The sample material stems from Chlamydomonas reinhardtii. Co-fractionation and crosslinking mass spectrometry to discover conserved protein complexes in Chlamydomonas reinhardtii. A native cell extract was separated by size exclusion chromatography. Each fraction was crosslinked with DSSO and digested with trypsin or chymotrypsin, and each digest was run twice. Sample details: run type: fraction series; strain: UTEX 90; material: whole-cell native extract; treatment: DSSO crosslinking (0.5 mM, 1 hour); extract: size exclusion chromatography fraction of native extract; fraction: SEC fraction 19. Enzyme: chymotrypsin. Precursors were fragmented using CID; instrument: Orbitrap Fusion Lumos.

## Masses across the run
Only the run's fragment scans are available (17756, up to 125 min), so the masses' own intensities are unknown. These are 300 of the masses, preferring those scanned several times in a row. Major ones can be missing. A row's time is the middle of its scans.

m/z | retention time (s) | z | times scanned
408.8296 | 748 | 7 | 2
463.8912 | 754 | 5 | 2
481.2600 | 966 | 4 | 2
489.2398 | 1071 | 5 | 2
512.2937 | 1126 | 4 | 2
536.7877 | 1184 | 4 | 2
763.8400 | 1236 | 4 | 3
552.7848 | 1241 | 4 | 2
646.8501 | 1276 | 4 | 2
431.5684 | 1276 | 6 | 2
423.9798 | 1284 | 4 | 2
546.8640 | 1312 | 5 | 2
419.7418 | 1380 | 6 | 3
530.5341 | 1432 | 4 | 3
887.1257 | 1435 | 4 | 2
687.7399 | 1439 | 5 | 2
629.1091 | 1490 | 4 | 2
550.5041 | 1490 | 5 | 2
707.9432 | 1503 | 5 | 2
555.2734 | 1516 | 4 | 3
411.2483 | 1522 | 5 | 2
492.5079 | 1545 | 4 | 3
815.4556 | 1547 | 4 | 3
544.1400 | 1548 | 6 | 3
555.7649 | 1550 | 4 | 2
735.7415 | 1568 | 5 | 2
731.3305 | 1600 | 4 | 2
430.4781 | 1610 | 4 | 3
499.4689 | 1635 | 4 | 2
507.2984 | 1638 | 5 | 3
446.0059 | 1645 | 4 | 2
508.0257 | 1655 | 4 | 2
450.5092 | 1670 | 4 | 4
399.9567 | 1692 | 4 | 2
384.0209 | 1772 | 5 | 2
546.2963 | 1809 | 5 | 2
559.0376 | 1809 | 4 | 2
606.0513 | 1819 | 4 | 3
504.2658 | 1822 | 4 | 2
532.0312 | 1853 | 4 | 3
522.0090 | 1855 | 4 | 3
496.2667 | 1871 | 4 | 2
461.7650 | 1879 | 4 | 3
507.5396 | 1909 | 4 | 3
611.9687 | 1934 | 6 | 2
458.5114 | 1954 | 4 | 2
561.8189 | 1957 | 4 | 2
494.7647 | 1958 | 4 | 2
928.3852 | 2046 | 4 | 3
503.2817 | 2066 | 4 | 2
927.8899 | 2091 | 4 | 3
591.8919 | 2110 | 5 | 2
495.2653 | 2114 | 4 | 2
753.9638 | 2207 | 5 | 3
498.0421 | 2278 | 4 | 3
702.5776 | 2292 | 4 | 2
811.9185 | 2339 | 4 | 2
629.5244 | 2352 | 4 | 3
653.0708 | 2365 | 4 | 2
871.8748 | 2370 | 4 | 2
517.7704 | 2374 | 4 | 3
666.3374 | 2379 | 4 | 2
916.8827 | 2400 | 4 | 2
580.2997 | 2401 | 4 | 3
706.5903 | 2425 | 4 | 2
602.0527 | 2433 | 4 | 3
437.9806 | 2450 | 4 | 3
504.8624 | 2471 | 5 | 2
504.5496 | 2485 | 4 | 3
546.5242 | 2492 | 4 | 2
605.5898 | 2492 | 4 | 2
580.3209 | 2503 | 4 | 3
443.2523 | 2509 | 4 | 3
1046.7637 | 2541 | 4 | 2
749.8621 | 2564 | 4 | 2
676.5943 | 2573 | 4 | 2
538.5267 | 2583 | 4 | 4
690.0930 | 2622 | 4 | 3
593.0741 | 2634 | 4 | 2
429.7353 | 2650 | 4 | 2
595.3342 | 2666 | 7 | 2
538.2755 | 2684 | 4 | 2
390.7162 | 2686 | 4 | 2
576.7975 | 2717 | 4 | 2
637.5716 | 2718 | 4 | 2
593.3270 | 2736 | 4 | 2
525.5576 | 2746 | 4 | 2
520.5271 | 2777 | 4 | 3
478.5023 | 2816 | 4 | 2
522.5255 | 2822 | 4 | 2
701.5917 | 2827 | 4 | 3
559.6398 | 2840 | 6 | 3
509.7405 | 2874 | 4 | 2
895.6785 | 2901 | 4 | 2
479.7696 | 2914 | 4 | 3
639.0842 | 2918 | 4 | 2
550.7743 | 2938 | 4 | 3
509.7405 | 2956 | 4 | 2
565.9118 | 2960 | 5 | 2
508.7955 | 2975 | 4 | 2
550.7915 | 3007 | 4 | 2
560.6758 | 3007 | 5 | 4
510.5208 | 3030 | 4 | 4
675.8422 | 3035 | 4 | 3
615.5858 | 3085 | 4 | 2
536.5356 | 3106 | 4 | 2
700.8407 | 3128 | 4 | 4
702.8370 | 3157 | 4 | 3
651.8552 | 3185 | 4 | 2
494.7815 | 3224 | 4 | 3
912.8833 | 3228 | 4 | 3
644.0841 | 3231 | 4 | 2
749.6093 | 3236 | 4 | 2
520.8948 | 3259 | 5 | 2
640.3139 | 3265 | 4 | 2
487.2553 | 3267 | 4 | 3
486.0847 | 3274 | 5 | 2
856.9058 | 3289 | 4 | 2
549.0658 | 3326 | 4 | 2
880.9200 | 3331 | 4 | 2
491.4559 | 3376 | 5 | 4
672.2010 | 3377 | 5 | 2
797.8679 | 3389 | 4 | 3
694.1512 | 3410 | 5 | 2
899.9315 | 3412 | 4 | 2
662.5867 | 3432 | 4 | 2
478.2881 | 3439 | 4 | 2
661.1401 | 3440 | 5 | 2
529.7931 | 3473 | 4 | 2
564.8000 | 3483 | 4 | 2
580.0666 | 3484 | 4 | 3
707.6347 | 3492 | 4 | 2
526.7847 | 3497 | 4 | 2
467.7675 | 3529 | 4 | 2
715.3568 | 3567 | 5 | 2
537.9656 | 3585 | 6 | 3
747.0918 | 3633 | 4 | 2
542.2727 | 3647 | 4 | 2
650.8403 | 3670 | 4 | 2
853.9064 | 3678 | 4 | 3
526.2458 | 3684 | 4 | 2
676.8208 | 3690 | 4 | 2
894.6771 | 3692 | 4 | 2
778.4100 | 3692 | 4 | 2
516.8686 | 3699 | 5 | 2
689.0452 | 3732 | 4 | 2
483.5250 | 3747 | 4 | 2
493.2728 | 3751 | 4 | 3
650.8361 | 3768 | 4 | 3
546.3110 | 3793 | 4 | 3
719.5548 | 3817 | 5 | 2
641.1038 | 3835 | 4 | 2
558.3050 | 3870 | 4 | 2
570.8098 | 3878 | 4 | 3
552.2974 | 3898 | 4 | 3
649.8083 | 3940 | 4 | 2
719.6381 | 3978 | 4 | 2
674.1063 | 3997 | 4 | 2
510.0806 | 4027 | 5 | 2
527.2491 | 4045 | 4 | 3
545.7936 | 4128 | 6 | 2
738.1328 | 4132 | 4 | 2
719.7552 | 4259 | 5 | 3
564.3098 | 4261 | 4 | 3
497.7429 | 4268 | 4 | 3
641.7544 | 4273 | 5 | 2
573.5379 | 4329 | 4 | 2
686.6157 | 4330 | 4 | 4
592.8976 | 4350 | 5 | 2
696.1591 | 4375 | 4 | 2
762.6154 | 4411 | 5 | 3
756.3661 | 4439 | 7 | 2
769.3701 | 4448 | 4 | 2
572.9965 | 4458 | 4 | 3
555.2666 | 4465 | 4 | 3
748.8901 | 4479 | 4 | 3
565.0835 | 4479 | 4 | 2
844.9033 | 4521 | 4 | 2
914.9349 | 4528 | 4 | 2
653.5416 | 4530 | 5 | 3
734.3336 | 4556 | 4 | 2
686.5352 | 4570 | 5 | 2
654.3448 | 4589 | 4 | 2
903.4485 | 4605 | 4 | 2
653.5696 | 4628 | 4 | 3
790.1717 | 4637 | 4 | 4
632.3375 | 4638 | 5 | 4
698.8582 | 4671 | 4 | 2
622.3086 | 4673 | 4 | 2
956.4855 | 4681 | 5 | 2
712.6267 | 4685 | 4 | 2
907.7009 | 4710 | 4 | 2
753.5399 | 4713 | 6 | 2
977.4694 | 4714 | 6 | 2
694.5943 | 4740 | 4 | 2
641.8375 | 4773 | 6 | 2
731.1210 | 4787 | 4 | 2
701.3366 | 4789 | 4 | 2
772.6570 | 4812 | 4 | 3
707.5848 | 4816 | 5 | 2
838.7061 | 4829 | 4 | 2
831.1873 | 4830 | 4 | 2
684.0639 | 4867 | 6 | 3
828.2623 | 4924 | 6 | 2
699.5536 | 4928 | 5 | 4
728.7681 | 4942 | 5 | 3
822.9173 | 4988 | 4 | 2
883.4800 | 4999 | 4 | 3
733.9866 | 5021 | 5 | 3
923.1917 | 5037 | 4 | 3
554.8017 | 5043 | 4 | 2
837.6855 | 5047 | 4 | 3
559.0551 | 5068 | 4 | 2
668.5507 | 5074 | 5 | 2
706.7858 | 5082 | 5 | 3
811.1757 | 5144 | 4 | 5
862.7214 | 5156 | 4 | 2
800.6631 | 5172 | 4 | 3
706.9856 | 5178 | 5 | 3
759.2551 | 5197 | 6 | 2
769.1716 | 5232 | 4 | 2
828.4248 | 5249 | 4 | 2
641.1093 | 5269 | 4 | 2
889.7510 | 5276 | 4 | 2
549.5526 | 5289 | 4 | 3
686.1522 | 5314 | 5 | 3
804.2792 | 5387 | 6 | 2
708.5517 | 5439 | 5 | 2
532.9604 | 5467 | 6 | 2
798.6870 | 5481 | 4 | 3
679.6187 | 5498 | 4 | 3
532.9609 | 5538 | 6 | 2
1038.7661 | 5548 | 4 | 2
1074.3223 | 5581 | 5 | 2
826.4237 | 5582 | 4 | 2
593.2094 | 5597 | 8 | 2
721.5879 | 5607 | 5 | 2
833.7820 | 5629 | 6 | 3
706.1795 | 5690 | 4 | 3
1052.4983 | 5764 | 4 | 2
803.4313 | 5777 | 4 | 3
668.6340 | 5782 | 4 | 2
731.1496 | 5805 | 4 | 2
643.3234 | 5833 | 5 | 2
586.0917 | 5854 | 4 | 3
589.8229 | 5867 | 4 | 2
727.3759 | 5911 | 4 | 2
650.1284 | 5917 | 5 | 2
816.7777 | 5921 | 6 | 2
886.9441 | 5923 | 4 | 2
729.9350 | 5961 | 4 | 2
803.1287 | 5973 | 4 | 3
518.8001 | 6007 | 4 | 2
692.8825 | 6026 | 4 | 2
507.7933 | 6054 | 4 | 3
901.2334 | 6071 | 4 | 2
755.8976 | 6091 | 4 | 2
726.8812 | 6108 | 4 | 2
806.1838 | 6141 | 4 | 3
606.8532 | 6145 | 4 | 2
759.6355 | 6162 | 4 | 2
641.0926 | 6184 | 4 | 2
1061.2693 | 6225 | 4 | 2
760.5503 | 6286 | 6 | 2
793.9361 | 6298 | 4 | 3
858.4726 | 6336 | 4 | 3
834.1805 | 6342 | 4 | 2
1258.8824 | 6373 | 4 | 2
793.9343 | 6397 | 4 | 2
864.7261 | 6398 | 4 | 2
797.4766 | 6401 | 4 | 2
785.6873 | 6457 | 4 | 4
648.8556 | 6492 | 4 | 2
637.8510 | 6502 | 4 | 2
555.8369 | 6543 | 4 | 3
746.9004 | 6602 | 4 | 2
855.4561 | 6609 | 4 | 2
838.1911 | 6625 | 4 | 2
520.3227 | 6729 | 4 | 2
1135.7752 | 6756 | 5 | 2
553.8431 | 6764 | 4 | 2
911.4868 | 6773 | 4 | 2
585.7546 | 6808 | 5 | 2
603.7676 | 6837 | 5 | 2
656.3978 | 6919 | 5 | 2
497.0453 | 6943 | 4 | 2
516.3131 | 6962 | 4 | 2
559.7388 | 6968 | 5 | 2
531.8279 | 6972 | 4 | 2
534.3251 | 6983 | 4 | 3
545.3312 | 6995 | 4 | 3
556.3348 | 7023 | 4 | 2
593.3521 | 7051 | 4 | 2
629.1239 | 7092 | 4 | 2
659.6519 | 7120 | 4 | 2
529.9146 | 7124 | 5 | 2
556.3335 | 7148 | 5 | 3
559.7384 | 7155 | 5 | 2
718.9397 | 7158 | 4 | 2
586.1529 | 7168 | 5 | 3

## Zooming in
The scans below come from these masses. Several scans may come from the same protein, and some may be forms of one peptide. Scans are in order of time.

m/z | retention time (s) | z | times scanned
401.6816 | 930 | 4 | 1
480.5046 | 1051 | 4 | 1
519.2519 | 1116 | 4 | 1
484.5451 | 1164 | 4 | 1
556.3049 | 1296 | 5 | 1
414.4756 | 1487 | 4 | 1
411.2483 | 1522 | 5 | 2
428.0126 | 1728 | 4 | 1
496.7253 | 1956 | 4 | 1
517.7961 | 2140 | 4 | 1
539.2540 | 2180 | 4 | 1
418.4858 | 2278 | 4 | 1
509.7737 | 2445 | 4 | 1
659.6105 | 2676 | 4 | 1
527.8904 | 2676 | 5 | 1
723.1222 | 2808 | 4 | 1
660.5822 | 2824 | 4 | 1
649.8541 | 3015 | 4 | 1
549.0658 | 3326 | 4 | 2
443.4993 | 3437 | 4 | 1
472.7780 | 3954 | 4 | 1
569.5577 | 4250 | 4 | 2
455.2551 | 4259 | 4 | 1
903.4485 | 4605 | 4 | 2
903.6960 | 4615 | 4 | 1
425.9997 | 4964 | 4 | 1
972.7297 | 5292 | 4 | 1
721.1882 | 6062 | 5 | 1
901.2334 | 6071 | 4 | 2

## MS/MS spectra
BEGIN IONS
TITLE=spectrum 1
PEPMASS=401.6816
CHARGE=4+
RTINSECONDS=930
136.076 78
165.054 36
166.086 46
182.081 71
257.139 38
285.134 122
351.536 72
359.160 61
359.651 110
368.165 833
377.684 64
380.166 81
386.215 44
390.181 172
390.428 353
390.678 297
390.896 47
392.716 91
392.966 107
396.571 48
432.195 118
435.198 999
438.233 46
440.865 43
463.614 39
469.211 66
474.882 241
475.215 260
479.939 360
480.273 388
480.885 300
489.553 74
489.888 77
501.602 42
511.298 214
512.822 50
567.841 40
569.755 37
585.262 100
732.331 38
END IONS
Match: HFPRTDDC[Carbamidomethyl]HKQY
Assignment confidence: 0.99
Peak labels:
136.076	imm(Y)
182.081	y1
257.139	a2
285.134	b2
359.651	y5-NH3(2+)
368.165	y5(2+)
377.684	b6(2+)
432.195	b10(3+)
435.198	b7(2+)
438.233	y3
474.882	b11(3+)
475.215	b11(3+) M+1
489.553	y11(3+)
489.888	y11(3+) M+1
585.262	int(PRTDD)

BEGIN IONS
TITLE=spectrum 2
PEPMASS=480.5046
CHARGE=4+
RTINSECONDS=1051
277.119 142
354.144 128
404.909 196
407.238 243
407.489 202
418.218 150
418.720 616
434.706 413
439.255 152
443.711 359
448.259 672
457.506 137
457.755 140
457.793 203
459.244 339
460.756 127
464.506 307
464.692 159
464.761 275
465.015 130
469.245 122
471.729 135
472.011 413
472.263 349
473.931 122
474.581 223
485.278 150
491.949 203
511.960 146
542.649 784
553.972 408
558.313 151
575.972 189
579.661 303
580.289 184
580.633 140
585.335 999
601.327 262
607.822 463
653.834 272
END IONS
Match: none found

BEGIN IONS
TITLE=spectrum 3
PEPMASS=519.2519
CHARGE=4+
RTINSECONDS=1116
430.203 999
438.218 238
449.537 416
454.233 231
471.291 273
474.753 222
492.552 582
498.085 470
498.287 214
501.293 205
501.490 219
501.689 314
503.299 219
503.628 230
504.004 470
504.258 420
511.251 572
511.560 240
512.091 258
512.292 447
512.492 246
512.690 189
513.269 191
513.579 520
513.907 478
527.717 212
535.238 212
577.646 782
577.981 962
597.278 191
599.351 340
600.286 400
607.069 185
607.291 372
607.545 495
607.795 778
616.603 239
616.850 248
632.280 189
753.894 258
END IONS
Match: RKEEEAGAEAQM[Oxidation]EGAGKGPL
Assignment confidence: 0.90
Peak labels:
438.218	y9(2+)
449.537	b12(3+)
471.291	y5
492.552	b13(3+)
511.560	b14(3+)
535.238	b15(3+)
599.351	y7
600.286	b11(2+)

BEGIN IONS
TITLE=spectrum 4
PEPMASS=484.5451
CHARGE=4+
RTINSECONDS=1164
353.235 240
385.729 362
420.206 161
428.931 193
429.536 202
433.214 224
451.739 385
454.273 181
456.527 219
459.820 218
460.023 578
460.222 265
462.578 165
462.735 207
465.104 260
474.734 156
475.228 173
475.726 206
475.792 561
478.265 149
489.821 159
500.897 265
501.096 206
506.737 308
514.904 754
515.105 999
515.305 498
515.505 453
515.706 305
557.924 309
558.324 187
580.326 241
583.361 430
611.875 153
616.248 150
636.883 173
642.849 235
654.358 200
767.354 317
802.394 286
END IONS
Match: no peptide assigned

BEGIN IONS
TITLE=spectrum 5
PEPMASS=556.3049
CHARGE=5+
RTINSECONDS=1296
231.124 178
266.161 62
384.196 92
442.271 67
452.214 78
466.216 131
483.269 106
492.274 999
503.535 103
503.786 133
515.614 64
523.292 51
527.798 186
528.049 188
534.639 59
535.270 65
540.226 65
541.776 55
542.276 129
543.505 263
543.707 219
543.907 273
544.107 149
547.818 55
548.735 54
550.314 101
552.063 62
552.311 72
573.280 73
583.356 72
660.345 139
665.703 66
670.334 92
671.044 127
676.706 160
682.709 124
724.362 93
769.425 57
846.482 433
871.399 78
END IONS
Match: AARQRAGFPPPRRPGQGPLPPPPGRM[Oxidation]
Assignment confidence: 0.55
Lower-ranked matches: AAARSRAAVEAWRAYRARVM[Oxidation]RVFP [0.10]
Different peptides fit this precursor.
Peak labels under the best match:
384.196	y7(2+)
543.505	prec-CH4SO(5+)
543.707	prec-CH4SO(5+) M+1
543.907	prec-CH4SO(5+) M+2
544.107	prec-CH4SO(5+) M+3
573.280	y5
670.334	y6
671.044	b19(3+)

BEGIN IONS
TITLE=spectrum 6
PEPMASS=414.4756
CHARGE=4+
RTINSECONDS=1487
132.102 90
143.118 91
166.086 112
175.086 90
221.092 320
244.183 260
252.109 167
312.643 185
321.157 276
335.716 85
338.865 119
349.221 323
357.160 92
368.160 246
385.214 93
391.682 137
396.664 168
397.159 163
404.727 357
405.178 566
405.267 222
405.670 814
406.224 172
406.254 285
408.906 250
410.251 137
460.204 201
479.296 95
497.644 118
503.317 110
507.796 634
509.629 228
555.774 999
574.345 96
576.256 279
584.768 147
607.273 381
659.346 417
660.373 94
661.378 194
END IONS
Match: no peptide assigned

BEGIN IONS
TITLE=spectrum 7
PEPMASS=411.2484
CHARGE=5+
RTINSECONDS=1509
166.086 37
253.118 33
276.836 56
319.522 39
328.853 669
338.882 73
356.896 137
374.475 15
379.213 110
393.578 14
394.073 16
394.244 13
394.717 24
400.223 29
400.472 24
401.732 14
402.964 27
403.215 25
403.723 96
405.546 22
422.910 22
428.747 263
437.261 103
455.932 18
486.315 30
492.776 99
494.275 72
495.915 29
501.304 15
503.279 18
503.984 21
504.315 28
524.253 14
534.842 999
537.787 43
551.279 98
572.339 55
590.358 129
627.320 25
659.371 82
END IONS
Match: TKNAKDVVQPGQKVTVKVL
Assignment confidence: 0.60
Peak labels:
328.853	b9(3+)
356.896	y10(3+)
379.213	b7(2+)
428.747	b8(2+)
486.315	y9(2+)
492.776	b9(2+)
534.842	y10(2+)
590.358	y11-NH3(2+)

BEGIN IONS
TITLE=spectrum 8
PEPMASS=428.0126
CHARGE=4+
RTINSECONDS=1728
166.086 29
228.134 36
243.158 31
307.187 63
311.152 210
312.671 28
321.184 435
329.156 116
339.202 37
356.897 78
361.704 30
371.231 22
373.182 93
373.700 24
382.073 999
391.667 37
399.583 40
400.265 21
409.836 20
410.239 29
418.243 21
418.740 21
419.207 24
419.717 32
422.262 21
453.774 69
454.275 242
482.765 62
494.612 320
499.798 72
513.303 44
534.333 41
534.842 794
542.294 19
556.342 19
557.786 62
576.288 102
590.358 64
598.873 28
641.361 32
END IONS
Match: AKDVVQPGQKVTVKVL
Assignment confidence: 0.60
Peak labels:
312.671	b6-NH3(2+)
321.184	b6(2+)
356.897	y10(3+)
399.583	y11(3+)
513.303	b5
534.842	y10(2+)
590.358	y11-NH3(2+)
598.873	y11(2+)
641.361	b6

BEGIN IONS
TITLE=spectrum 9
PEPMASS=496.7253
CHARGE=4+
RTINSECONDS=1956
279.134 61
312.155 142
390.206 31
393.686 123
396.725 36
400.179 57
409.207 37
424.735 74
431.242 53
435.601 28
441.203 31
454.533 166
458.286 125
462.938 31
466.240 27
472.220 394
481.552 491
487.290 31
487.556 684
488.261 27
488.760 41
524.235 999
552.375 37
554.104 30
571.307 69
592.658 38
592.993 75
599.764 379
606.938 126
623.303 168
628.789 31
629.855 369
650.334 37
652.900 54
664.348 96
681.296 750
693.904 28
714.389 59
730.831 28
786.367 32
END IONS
Match: KKGTDPEDDPDYVDDKF
Assignment confidence: 0.90
Peak labels:
312.155	y5(2+)
393.686	y6(2+)
400.179	b11(3+)
409.207	y3
454.533	b12(3+)
487.556	b13(3+)
524.235	y4
599.764	b11(2+)
606.938	b16(3+)
623.303	y5
681.296	b12(2+)
730.831	b13(2+)
786.367	y6

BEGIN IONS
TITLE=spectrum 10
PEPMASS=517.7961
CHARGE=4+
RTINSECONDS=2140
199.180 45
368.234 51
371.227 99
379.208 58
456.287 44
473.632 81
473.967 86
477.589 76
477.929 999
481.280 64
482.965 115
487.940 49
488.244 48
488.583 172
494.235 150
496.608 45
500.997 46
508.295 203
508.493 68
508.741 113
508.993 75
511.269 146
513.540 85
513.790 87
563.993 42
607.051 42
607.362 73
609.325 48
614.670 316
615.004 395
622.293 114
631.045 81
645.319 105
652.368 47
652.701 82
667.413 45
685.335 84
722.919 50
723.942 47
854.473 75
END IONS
Match: LISRHKELKEVLQDGRF
Assignment confidence: 0.99
Peak labels:
199.180	a2
368.234	b6(2+)
371.227	int(KEL)
379.208	y3
482.965	b12(3+)
487.940	y12(3+)
494.235	y4
513.540	prec-NH3(4+)
513.790	prec-NH3(4+) M+1
563.993	b14(3+)
607.362	b5
614.670	y15(3+)
615.004	y15(3+) M+1
622.293	y5
652.368	y16(3+)
652.701	y16(3+) M+1
723.942	b12(2+)

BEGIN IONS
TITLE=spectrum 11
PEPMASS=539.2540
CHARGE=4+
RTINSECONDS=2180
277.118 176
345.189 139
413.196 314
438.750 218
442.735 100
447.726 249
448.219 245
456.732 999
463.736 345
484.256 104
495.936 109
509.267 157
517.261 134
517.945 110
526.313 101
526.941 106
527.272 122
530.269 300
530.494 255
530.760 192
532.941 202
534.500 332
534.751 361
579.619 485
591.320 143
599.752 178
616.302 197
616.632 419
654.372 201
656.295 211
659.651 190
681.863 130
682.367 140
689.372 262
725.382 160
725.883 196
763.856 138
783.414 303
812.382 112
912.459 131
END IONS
Match: C[Carbamidomethyl]QQPLSKIEEDTDRDRY with an M+1 precursor
Assignment confidence: 0.90
Peak labels:
413.196	y6(2+)
534.500	prec-H2O(4+)
534.751	prec-NH3(4+)
579.619	y14(3+)
599.752	y9(2+)
656.295	y10(2+)
763.856	y12(2+)

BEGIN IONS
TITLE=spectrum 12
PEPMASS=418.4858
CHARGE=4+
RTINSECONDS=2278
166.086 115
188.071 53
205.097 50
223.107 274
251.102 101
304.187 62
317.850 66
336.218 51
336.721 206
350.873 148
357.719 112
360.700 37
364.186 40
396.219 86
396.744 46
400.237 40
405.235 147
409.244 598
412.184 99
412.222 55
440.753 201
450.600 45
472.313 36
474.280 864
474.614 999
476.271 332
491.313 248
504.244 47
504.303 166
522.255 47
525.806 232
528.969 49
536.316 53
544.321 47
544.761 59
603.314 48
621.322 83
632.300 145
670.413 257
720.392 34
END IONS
Match: SYASLVVAAGTKGKRY
Assignment confidence: 0.90
Peak labels:
223.107	a2
251.102	b2
317.850	y9(3+)
350.873	y10(3+)
405.235	y7(2+)
440.753	y8(2+)
450.600	y13(3+)
474.280	y14(3+)
474.614	y14(3+) M+1
476.271	y9(2+)
504.244	b5-H2O
522.255	b5
525.806	y10(2+)
603.314	b6-H2O
621.322	b6
720.392	b7

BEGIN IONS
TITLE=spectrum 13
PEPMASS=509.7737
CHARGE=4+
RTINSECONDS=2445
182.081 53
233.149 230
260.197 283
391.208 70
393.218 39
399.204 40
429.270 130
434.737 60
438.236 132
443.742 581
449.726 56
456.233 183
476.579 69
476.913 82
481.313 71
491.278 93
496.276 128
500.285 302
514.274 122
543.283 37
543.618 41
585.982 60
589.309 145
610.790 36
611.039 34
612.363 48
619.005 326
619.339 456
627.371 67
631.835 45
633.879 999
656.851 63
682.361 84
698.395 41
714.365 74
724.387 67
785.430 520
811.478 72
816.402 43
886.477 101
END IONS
Match: QRRKGTEVDIEDISKVY
Assignment confidence: 0.90
Peak labels:
182.081	y1
438.236	b11(3+)
476.579	b12(3+)
476.913	b12(3+) M+1
496.276	y4
514.274	b13(3+)
543.283	b14(3+)
543.618	b14(3+) M+1
585.982	b15(3+)
619.005	b16(3+)
619.339	b16(3+) M+1
656.851	b11(2+)
714.365	b12(2+)
724.387	y6

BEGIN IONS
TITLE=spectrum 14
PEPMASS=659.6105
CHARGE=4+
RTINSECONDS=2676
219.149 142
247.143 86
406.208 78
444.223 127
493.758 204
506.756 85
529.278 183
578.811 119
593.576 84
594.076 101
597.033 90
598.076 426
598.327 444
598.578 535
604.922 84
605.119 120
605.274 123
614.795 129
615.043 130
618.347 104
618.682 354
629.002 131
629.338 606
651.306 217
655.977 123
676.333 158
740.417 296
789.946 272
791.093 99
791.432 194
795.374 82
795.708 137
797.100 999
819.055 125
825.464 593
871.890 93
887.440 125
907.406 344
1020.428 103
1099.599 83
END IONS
Match: VFPKYDHVAVGTGTVVNKTAIKQY
Assignment confidence: 0.90
Peak labels:
219.149	a2
247.143	b2
444.223	b7(2+)
493.758	b8(2+)
529.278	b9(2+)
578.811	b10(2+)
598.076	y22(4+)
598.327	y22(4+) M+1
598.578	y22(4+) M+2
740.417	y14(2+)
789.946	y15(2+)
797.100	y22(3+)
825.464	y16(2+)
887.440	b7
1099.599	b21(2+)

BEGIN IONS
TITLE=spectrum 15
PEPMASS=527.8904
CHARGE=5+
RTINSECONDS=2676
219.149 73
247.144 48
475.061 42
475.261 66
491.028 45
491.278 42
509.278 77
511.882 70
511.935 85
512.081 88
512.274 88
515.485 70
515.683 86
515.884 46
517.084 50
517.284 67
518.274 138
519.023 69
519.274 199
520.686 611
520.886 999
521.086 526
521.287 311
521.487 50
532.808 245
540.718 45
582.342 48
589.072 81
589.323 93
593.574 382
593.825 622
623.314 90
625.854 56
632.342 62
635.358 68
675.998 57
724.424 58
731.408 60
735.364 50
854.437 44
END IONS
Match: VFPKYDHVAVGTGTVVNKTAIKQY
Assignment confidence: 0.60
Peak labels:
219.149	a2
247.144	b2
532.808	y9(2+)
582.342	y10(2+)
635.358	b5
731.408	y14-H2O(2+)

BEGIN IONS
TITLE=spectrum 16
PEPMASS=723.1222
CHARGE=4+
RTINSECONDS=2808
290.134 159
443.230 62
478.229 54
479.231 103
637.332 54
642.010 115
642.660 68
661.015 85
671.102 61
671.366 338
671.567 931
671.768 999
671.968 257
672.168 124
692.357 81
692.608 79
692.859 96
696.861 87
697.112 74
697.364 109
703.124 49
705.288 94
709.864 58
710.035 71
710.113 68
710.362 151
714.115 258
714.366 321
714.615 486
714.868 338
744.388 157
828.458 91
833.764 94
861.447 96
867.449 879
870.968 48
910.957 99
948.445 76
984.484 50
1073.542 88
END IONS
Match: RSTPVSDGKQGVATLLETTGM[Oxidation]PKQTPSS
Assignment confidence: 0.60
Peak labels:
290.134	y3
692.859	b14(2+)
697.364	y20(3+)
744.388	y7
833.764	b24(3+)
867.449	b25(3+)
948.445	y9
1073.542	b21(2+)

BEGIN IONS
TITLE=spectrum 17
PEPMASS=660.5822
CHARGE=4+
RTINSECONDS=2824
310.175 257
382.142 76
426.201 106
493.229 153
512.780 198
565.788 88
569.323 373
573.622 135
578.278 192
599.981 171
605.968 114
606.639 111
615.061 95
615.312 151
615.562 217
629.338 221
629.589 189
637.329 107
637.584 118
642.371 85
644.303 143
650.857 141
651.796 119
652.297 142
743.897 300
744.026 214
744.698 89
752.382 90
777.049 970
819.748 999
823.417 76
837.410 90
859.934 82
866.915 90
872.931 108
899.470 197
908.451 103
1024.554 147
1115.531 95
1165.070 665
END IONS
Match: SANVAVRSSGSSNAKDAAAAADDLVKY with an M+1 precursor
Assignment confidence: 0.90
Peak labels:
310.175	y2
426.201	b5-NH3
605.968	b20(3+)
744.026	b24(3+)
752.382	y6
777.049	b25(3+)
819.748	b26(3+)
823.417	y7
837.410	b18(2+)
872.931	b19(2+)
908.451	b20(2+)
1115.531	b24(2+)
1165.070	b25(2+)

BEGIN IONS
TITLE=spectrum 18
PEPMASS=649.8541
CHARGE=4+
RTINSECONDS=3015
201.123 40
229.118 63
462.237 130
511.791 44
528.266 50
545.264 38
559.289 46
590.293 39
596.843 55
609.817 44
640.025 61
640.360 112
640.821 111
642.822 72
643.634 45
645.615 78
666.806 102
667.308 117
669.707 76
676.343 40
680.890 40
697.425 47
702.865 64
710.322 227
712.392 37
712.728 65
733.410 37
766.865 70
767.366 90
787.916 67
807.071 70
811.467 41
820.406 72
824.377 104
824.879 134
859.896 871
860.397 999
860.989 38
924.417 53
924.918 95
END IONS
Match: NSGLRPAINVGISVSRVGSAAQPKAM[Oxidation]
Assignment confidence: 0.90
Peak labels:
462.237	y4
511.791	b10(2+)
590.293	y5
596.843	b12(2+)
609.817	y12(2+)
640.360	b13(2+)
669.707	b21(3+)
680.890	b14-H2O(2+)
702.865	y14(2+)
712.392	b22(3+)
712.728	b22(3+) M+1
733.410	b15(2+)
787.916	y16(2+)
811.467	b16(2+)
860.989	b17(2+)

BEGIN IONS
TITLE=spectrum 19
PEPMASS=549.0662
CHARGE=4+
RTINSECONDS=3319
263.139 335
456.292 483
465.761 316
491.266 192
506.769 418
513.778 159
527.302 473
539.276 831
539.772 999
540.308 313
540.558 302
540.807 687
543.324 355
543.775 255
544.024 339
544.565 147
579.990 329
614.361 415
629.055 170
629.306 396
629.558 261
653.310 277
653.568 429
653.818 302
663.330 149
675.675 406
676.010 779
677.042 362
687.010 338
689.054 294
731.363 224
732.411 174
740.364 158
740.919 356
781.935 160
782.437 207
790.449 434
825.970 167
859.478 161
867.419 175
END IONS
Match: KAELGDRLRLAGEAVASPARL
Assignment confidence: 0.90
Peak labels:
456.292	y4
527.302	b15(3+)
543.324	y5
544.565	prec-H2O(4+)
579.990	b17(3+)
614.361	y6
689.054	y20(3+)
740.919	b14(2+)
781.935	b15-NH3(2+)
782.437	b15-NH3(2+) M+1
790.449	b15(2+)
825.970	b16(2+)

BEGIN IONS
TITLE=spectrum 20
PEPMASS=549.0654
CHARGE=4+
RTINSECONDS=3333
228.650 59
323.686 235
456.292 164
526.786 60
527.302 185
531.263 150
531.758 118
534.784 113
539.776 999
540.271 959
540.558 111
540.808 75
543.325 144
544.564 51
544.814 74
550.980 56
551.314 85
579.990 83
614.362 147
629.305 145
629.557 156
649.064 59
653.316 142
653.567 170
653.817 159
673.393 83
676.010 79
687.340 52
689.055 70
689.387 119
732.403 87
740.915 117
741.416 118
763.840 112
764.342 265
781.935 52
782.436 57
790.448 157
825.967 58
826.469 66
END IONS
The same precursor as scan 19 and at about the same time. The peaks in common include that scan's b15(2+), b15(3+), b16(2+), b17(3+), y4, y5, y6 and y20(3+).
Match: KAELGDRLRLAGEAVASPARL
Assignment confidence: 0.90
Peak labels:
228.650	y4(2+)
456.292	y4
527.302	b15(3+)
543.325	y5
544.564	prec-H2O(4+)
544.814	prec-NH3(4+)
550.980	b16(3+)
551.314	b16(3+) M+1
579.990	b17(3+)
614.362	y6
689.055	y20(3+)
689.387	y20(3+) M+1
732.403	b14-NH3(2+)
740.915	b14(2+)
741.416	b14(2+) M+1
781.935	b15-NH3(2+)
782.436	b15-NH3(2+) M+1
790.448	b15(2+)
825.967	b16(2+)
826.469	b16(2+) M+1

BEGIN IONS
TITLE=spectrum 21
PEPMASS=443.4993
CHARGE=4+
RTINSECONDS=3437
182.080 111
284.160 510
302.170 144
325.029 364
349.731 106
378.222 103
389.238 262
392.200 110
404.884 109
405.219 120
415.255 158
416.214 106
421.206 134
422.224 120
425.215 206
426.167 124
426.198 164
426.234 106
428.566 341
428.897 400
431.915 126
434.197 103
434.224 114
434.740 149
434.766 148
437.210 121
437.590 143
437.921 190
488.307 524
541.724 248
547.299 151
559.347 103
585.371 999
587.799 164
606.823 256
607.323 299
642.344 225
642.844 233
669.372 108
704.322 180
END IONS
Match: RVPGGM[Oxidation]KVIEEAVEKL
Assignment confidence: 0.80
Peak labels:
389.238	y3
404.884	b11(3+)
405.219	b11(3+) M+1
428.566	b12(3+)
428.897	b12(3+) M+1
488.307	y4
547.299	b15(3+)
559.347	y5
606.823	b11(2+)
607.323	b11(2+) M+1
642.344	b12(2+)
642.844	b12(2+) M+1

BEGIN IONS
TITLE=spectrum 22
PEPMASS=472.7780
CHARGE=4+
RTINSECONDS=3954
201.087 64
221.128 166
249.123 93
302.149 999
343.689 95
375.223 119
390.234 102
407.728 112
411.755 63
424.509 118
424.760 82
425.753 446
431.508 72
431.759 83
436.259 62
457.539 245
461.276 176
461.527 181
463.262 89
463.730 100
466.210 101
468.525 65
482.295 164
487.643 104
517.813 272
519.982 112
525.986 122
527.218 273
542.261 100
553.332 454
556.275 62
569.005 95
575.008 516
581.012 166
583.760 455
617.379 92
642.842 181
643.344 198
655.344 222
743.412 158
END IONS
Match: RGRLAPQAIAAKVKDFF
Assignment confidence: 0.99
Peak labels:
390.234	b7(2+)
425.753	b8(2+)
463.262	y8(2+)
468.525	prec-NH3(4+)
482.295	b9(2+)
487.643	b14(3+)
517.813	b10(2+)
525.986	b15(3+)
553.332	b11(2+)
556.275	y4
575.008	b16(3+)
617.379	b12(2+)
655.344	y5

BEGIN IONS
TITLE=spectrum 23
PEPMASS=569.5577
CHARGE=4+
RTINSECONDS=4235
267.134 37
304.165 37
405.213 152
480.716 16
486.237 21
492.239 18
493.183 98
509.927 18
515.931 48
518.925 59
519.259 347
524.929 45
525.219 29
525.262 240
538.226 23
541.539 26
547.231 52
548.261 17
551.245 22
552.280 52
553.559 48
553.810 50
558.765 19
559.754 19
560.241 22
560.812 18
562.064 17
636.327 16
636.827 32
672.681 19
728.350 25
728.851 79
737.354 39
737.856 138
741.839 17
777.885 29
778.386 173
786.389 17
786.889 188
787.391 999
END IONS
Match: STKGMRVPGGM[Oxidation]KVIEEAVEKL
Assignment confidence: 0.30
Lower-ranked matches: STKGM[Oxidation]RVPGGMKVIEEAVEKL [0.25]
The doubt is over which residue is modified.
Peak labels under the best match:
553.559	prec-CH4SO(4+)
553.810	prec-CH4SO(4+) M+1
672.681	b19(3+)

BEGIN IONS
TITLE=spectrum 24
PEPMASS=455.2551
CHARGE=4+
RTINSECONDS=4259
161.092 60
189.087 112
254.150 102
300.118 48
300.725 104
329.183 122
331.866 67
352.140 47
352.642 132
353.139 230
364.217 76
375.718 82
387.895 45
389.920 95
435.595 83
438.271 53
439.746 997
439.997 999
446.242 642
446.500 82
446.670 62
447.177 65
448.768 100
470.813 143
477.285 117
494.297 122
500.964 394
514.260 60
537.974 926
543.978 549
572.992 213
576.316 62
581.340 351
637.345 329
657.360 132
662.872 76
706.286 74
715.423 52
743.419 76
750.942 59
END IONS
Match: TSEAFDNIPKDVLKKL
Assignment confidence: 0.90
Peak labels:
161.092	a2
189.087	b2
300.118	b3-H2O
300.725	y5(2+)
389.920	y10(3+)
470.813	y8(2+)
477.285	y12(3+)
500.964	y13(3+)
543.978	y14(3+)
572.992	y15(3+)
715.423	y12(2+)
750.942	y13(2+)

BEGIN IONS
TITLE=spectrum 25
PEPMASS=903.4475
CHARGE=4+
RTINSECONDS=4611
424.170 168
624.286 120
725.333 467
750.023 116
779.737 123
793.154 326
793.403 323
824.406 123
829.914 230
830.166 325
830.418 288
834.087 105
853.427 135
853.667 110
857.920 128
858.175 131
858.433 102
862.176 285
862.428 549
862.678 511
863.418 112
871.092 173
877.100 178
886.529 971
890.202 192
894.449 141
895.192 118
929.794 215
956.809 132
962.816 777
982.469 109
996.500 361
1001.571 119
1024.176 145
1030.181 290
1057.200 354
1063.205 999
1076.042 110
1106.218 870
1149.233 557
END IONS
Match: AEAPAAEQAAKAIKLEDVKEGSEYEGTVTTVEEF
Assignment confidence: 0.90
Peak labels:
424.170	y3
624.286	y5
725.333	y6
779.737	b23(3+)
824.406	y7
834.087	b24(3+)
853.427	y32(4+)
877.100	b25(3+)
929.794	b27(3+)
962.816	b28(3+)
982.469	y9
996.500	b29(3+)
1030.181	b30(3+)
1063.205	b31(3+)
1106.218	b32(3+)
1149.233	b33(3+)

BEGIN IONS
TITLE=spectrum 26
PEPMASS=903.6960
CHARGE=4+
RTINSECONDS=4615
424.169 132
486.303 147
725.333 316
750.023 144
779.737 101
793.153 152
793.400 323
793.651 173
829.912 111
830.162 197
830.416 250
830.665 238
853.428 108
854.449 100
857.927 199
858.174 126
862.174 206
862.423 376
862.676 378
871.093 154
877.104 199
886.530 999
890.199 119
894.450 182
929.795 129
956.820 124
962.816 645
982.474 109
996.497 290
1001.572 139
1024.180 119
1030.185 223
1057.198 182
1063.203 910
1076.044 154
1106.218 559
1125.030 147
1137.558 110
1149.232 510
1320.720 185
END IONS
Match: AEAPAAEQAAKAIKLEDVKEGSEYEGTVTTVEEF with an M+1 precursor
Assignment confidence: 0.90
Peak labels:
424.169	y3
725.333	y6
779.737	b23(3+)
853.428	y32(4+)
854.449	b17(2+)
877.104	b25(3+)
929.795	b27(3+)
962.816	b28(3+)
982.474	y9
996.497	b29(3+)
1030.185	b30(3+)
1063.203	b31(3+)
1106.218	b32(3+)
1137.558	y32(3+)
1149.232	b33(3+)

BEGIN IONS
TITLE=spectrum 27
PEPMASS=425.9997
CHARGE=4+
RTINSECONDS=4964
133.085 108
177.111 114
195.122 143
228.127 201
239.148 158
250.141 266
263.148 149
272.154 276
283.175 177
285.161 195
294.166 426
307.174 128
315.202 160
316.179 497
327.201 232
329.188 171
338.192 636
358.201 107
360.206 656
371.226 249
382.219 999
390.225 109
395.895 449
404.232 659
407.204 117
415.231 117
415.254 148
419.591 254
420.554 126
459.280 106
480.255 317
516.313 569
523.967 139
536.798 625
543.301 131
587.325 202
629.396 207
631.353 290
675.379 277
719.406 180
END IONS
Match: RSPHGVPIDLLDRLL
Assignment confidence: 0.90
Peak labels:
315.202	y5(2+)
358.201	b10(3+)
395.895	b11(3+)
480.255	b9(2+)
516.313	y4
523.967	b14(3+)
536.798	b10(2+)
629.396	y5

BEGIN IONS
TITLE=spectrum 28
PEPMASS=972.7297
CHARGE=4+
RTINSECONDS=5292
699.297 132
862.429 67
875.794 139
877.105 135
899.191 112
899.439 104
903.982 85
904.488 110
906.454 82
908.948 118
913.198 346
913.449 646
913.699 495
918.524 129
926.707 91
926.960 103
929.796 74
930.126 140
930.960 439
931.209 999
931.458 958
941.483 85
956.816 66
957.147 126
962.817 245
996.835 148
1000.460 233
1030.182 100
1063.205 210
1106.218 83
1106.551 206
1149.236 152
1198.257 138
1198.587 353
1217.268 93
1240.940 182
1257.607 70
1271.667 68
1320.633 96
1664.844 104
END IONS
Match: AEAPAAEQAAKAIKLEDVKEGSEYEGTVTTVEEFGAF with an M+2 precursor
Assignment confidence: 0.90
Peak labels:
699.297	y6
877.105	b25(3+)
903.982	b18(2+)
904.488	b18(2+) M+1
929.796	b27(3+)
930.126	b27(3+) M+1
962.817	b28(3+)
1000.460	y9
1030.182	b30(3+)
1063.205	b31(3+)
1106.218	b32(3+)
1106.551	b32(3+) M+1
1149.236	b33(3+)
1198.257	b34(3+)
1198.587	b34(3+) M+1
1217.268	b35(3+)
1240.940	b36(3+)
1257.607	y12

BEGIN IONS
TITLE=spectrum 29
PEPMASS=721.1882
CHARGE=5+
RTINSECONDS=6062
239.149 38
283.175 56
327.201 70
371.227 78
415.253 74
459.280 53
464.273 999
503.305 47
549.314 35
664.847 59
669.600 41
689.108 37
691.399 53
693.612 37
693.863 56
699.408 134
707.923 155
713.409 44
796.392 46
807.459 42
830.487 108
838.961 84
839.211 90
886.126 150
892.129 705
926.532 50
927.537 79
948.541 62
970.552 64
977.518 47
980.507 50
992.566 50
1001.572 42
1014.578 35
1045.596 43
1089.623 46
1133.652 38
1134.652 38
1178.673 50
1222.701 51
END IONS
Match: M[Oxidation]TPEQAKLEGLIDEIIRGKGDYTVPPAIVRQF with an M+1 precursor
Assignment confidence: 0.60
Peak labels:
371.227	int(KLE)
464.273	y8(2+)
549.314	y4
830.487	y7
892.129	b24(3+)
927.537	y8
977.518	b17(2+)
980.507	b27(3+)

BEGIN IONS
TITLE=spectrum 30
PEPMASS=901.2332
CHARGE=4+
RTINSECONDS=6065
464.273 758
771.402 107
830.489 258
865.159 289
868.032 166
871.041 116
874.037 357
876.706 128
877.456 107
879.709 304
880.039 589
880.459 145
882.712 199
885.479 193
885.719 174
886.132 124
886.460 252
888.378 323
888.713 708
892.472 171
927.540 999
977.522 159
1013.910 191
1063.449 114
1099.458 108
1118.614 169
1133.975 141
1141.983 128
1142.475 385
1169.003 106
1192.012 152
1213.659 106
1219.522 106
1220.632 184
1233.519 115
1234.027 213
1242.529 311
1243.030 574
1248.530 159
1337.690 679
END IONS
Match: M[Oxidation]TPEQAKLEGLIDEIIRGKGDYTVPPAIVRQF with an M+1 precursor
Assignment confidence: 0.60
Peak labels:
464.273	y8(2+)
830.489	y7
927.540	y8
977.522	b17(2+)
1337.690	b24(2+)

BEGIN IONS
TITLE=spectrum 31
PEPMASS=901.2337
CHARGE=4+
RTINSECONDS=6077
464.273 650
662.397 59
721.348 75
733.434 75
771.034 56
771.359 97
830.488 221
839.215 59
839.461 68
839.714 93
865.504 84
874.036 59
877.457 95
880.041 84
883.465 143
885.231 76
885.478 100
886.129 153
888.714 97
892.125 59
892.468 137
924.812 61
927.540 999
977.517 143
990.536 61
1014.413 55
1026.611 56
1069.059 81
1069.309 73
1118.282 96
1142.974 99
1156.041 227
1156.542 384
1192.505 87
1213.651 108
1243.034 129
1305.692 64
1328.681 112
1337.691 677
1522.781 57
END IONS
Match: M[Oxidation]TPEQAKLEGLIDEIIRGKGDYTVPPAIVRQF with an M+1 precursor
Assignment confidence: 0.60
Peak labels:
464.273	y8(2+)
662.397	y5
733.434	y6
830.488	y7
892.125	b24(3+)
927.540	y8
977.517	b17(2+)
1026.611	y9
1118.282	y30(3+)
1328.681	b24-H2O(2+)
1337.691	b24(2+)

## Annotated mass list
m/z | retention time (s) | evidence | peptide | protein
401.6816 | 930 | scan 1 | HFPRTDDC[Carbamidomethyl]HKQY | Uncharacterized protein (A0A2K3D970)
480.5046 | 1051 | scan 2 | no label | -
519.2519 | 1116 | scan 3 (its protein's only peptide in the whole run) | RKEEEAGAEAQM[Oxidation]EGAGKGPL | Uncharacterized protein (A8J4X1) (rests on one peptide)
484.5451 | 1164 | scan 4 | no label | -
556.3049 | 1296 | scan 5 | AARQRAGFPPPRRPGQGPLPPPPGRM[Oxidation] (uncertain) | Histone deacetylase interacting domain-containing protein (A0A2K3DXQ9), if the peptide is right
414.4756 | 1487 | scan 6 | no label | -
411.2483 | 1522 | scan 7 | TKNAKDVVQPGQKVTVKVL (uncertain) | PETs, if the peptide is right
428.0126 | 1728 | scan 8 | AKDVVQPGQKVTVKVL (uncertain) | PETs, if the peptide is right
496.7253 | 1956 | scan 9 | KKGTDPEDDPDYVDDKF | Uncharacterized protein (A0A2K3D970)
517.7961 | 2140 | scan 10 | LISRHKELKEVLQDGRF | Cytochrome P450 (A0A2K3E587)
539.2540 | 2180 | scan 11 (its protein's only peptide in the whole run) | C[Carbamidomethyl]QQPLSKIEEDTDRDRY with an M+1 precursor | ATP-dependent Clp protease proteolytic subunit (A8IJ60) (rests on one peptide)
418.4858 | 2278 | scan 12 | SYASLVVAAGTKGKRY | ATP-dependent Clp protease proteolytic subunit (A8INX1)
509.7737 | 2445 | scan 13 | QRRKGTEVDIEDISKVY | RuvB-like helicase (A8II71)
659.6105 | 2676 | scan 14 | VFPKYDHVAVGTGTVVNKTAIKQY | Geranylgeranyl diphosphate reductase, chloroplastic (A8HNE8)
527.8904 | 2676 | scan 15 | VFPKYDHVAVGTGTVVNKTAIKQY (uncertain) | Geranylgeranyl diphosphate reductase, chloroplastic (A8HNE8), if the peptide is right
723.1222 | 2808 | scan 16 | RSTPVSDGKQGVATLLETTGM[Oxidation]PKQTPSS (uncertain) | Uncharacterized protein (A8ICT4), if the peptide is right
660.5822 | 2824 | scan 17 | SANVAVRSSGSSNAKDAAAAADDLVKY with an M+1 precursor | Cytochrome P450 (A0A2K3E587)
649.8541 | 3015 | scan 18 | NSGLRPAINVGISVSRVGSAAQPKAM[Oxidation] | atpA
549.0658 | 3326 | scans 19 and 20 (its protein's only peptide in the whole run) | KAELGDRLRLAGEAVASPARL | 1-phosphatidylinositol 4-kinase (A0A2K3DS70) (rests on one peptide)
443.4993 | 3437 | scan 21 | RVPGGM[Oxidation]KVIEEAVEKL (uncertain) | GLN2, if the peptide is right
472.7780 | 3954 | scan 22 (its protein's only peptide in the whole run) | RGRLAPQAIAAKVKDFF | Glutamine-dependent NAD(+) synthetase (C4PG67) (rests on one peptide)
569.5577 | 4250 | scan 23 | STKGMRVPGGM[Oxidation]KVIEEAVEKL (only a guess) | GLN2, if the peptide is right
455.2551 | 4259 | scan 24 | TSEAFDNIPKDVLKKL | PETs
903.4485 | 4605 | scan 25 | AEAPAAEQAAKAIKLEDVKEGSEYEGTVTTVEEF | PETs
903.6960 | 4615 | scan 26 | AEAPAAEQAAKAIKLEDVKEGSEYEGTVTTVEEF with an M+1 precursor | PETs
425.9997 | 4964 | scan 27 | RSPHGVPIDLLDRLL | RuvB-like helicase (A8II71)
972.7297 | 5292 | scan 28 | AEAPAAEQAAKAIKLEDVKEGSEYEGTVTTVEEFGAF with an M+2 precursor | PETs
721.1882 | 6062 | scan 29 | M[Oxidation]TPEQAKLEGLIDEIIRGKGDYTVPPAIVRQF with an M+1 precursor (uncertain) | ATP-dependent Clp protease proteolytic subunit (A8INX1), if the peptide is right
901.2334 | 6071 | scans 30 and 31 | M[Oxidation]TPEQAKLEGLIDEIIRGKGDYTVPPAIVRQF with an M+1 precursor (uncertain) | ATP-dependent Clp protease proteolytic subunit (A8INX1), if the peptide is right

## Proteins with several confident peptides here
- Scans 1 and 9: 2 peptides of Uncharacterized protein (CHLRE_10g421300v5, A0A2K3D970). These scans cover residues 37-53 and 319-330 of its 372 residues.
- Scans 10 and 17: 2 peptides of Cytochrome P450 (CHLRE_01g007950v5, A0A2K3E587). These scans cover residues 41-57 and 164-190 of its 400 residues.
- Scans 13 and 27: 2 peptides of RuvB-like helicase (CHLRE_10g442700v5, A8II71). These scans cover residues 340-354 and 413-429 of its 465 residues.
- Scans 24, 25, 26 and 28: 3 peptides of Polyprotein of EF-Ts, chloroplastic (PETs, A8J637). These scans cover residues 44-80 and 472-487 of its 1013 residues. Scans 7 and 8 may belong here too.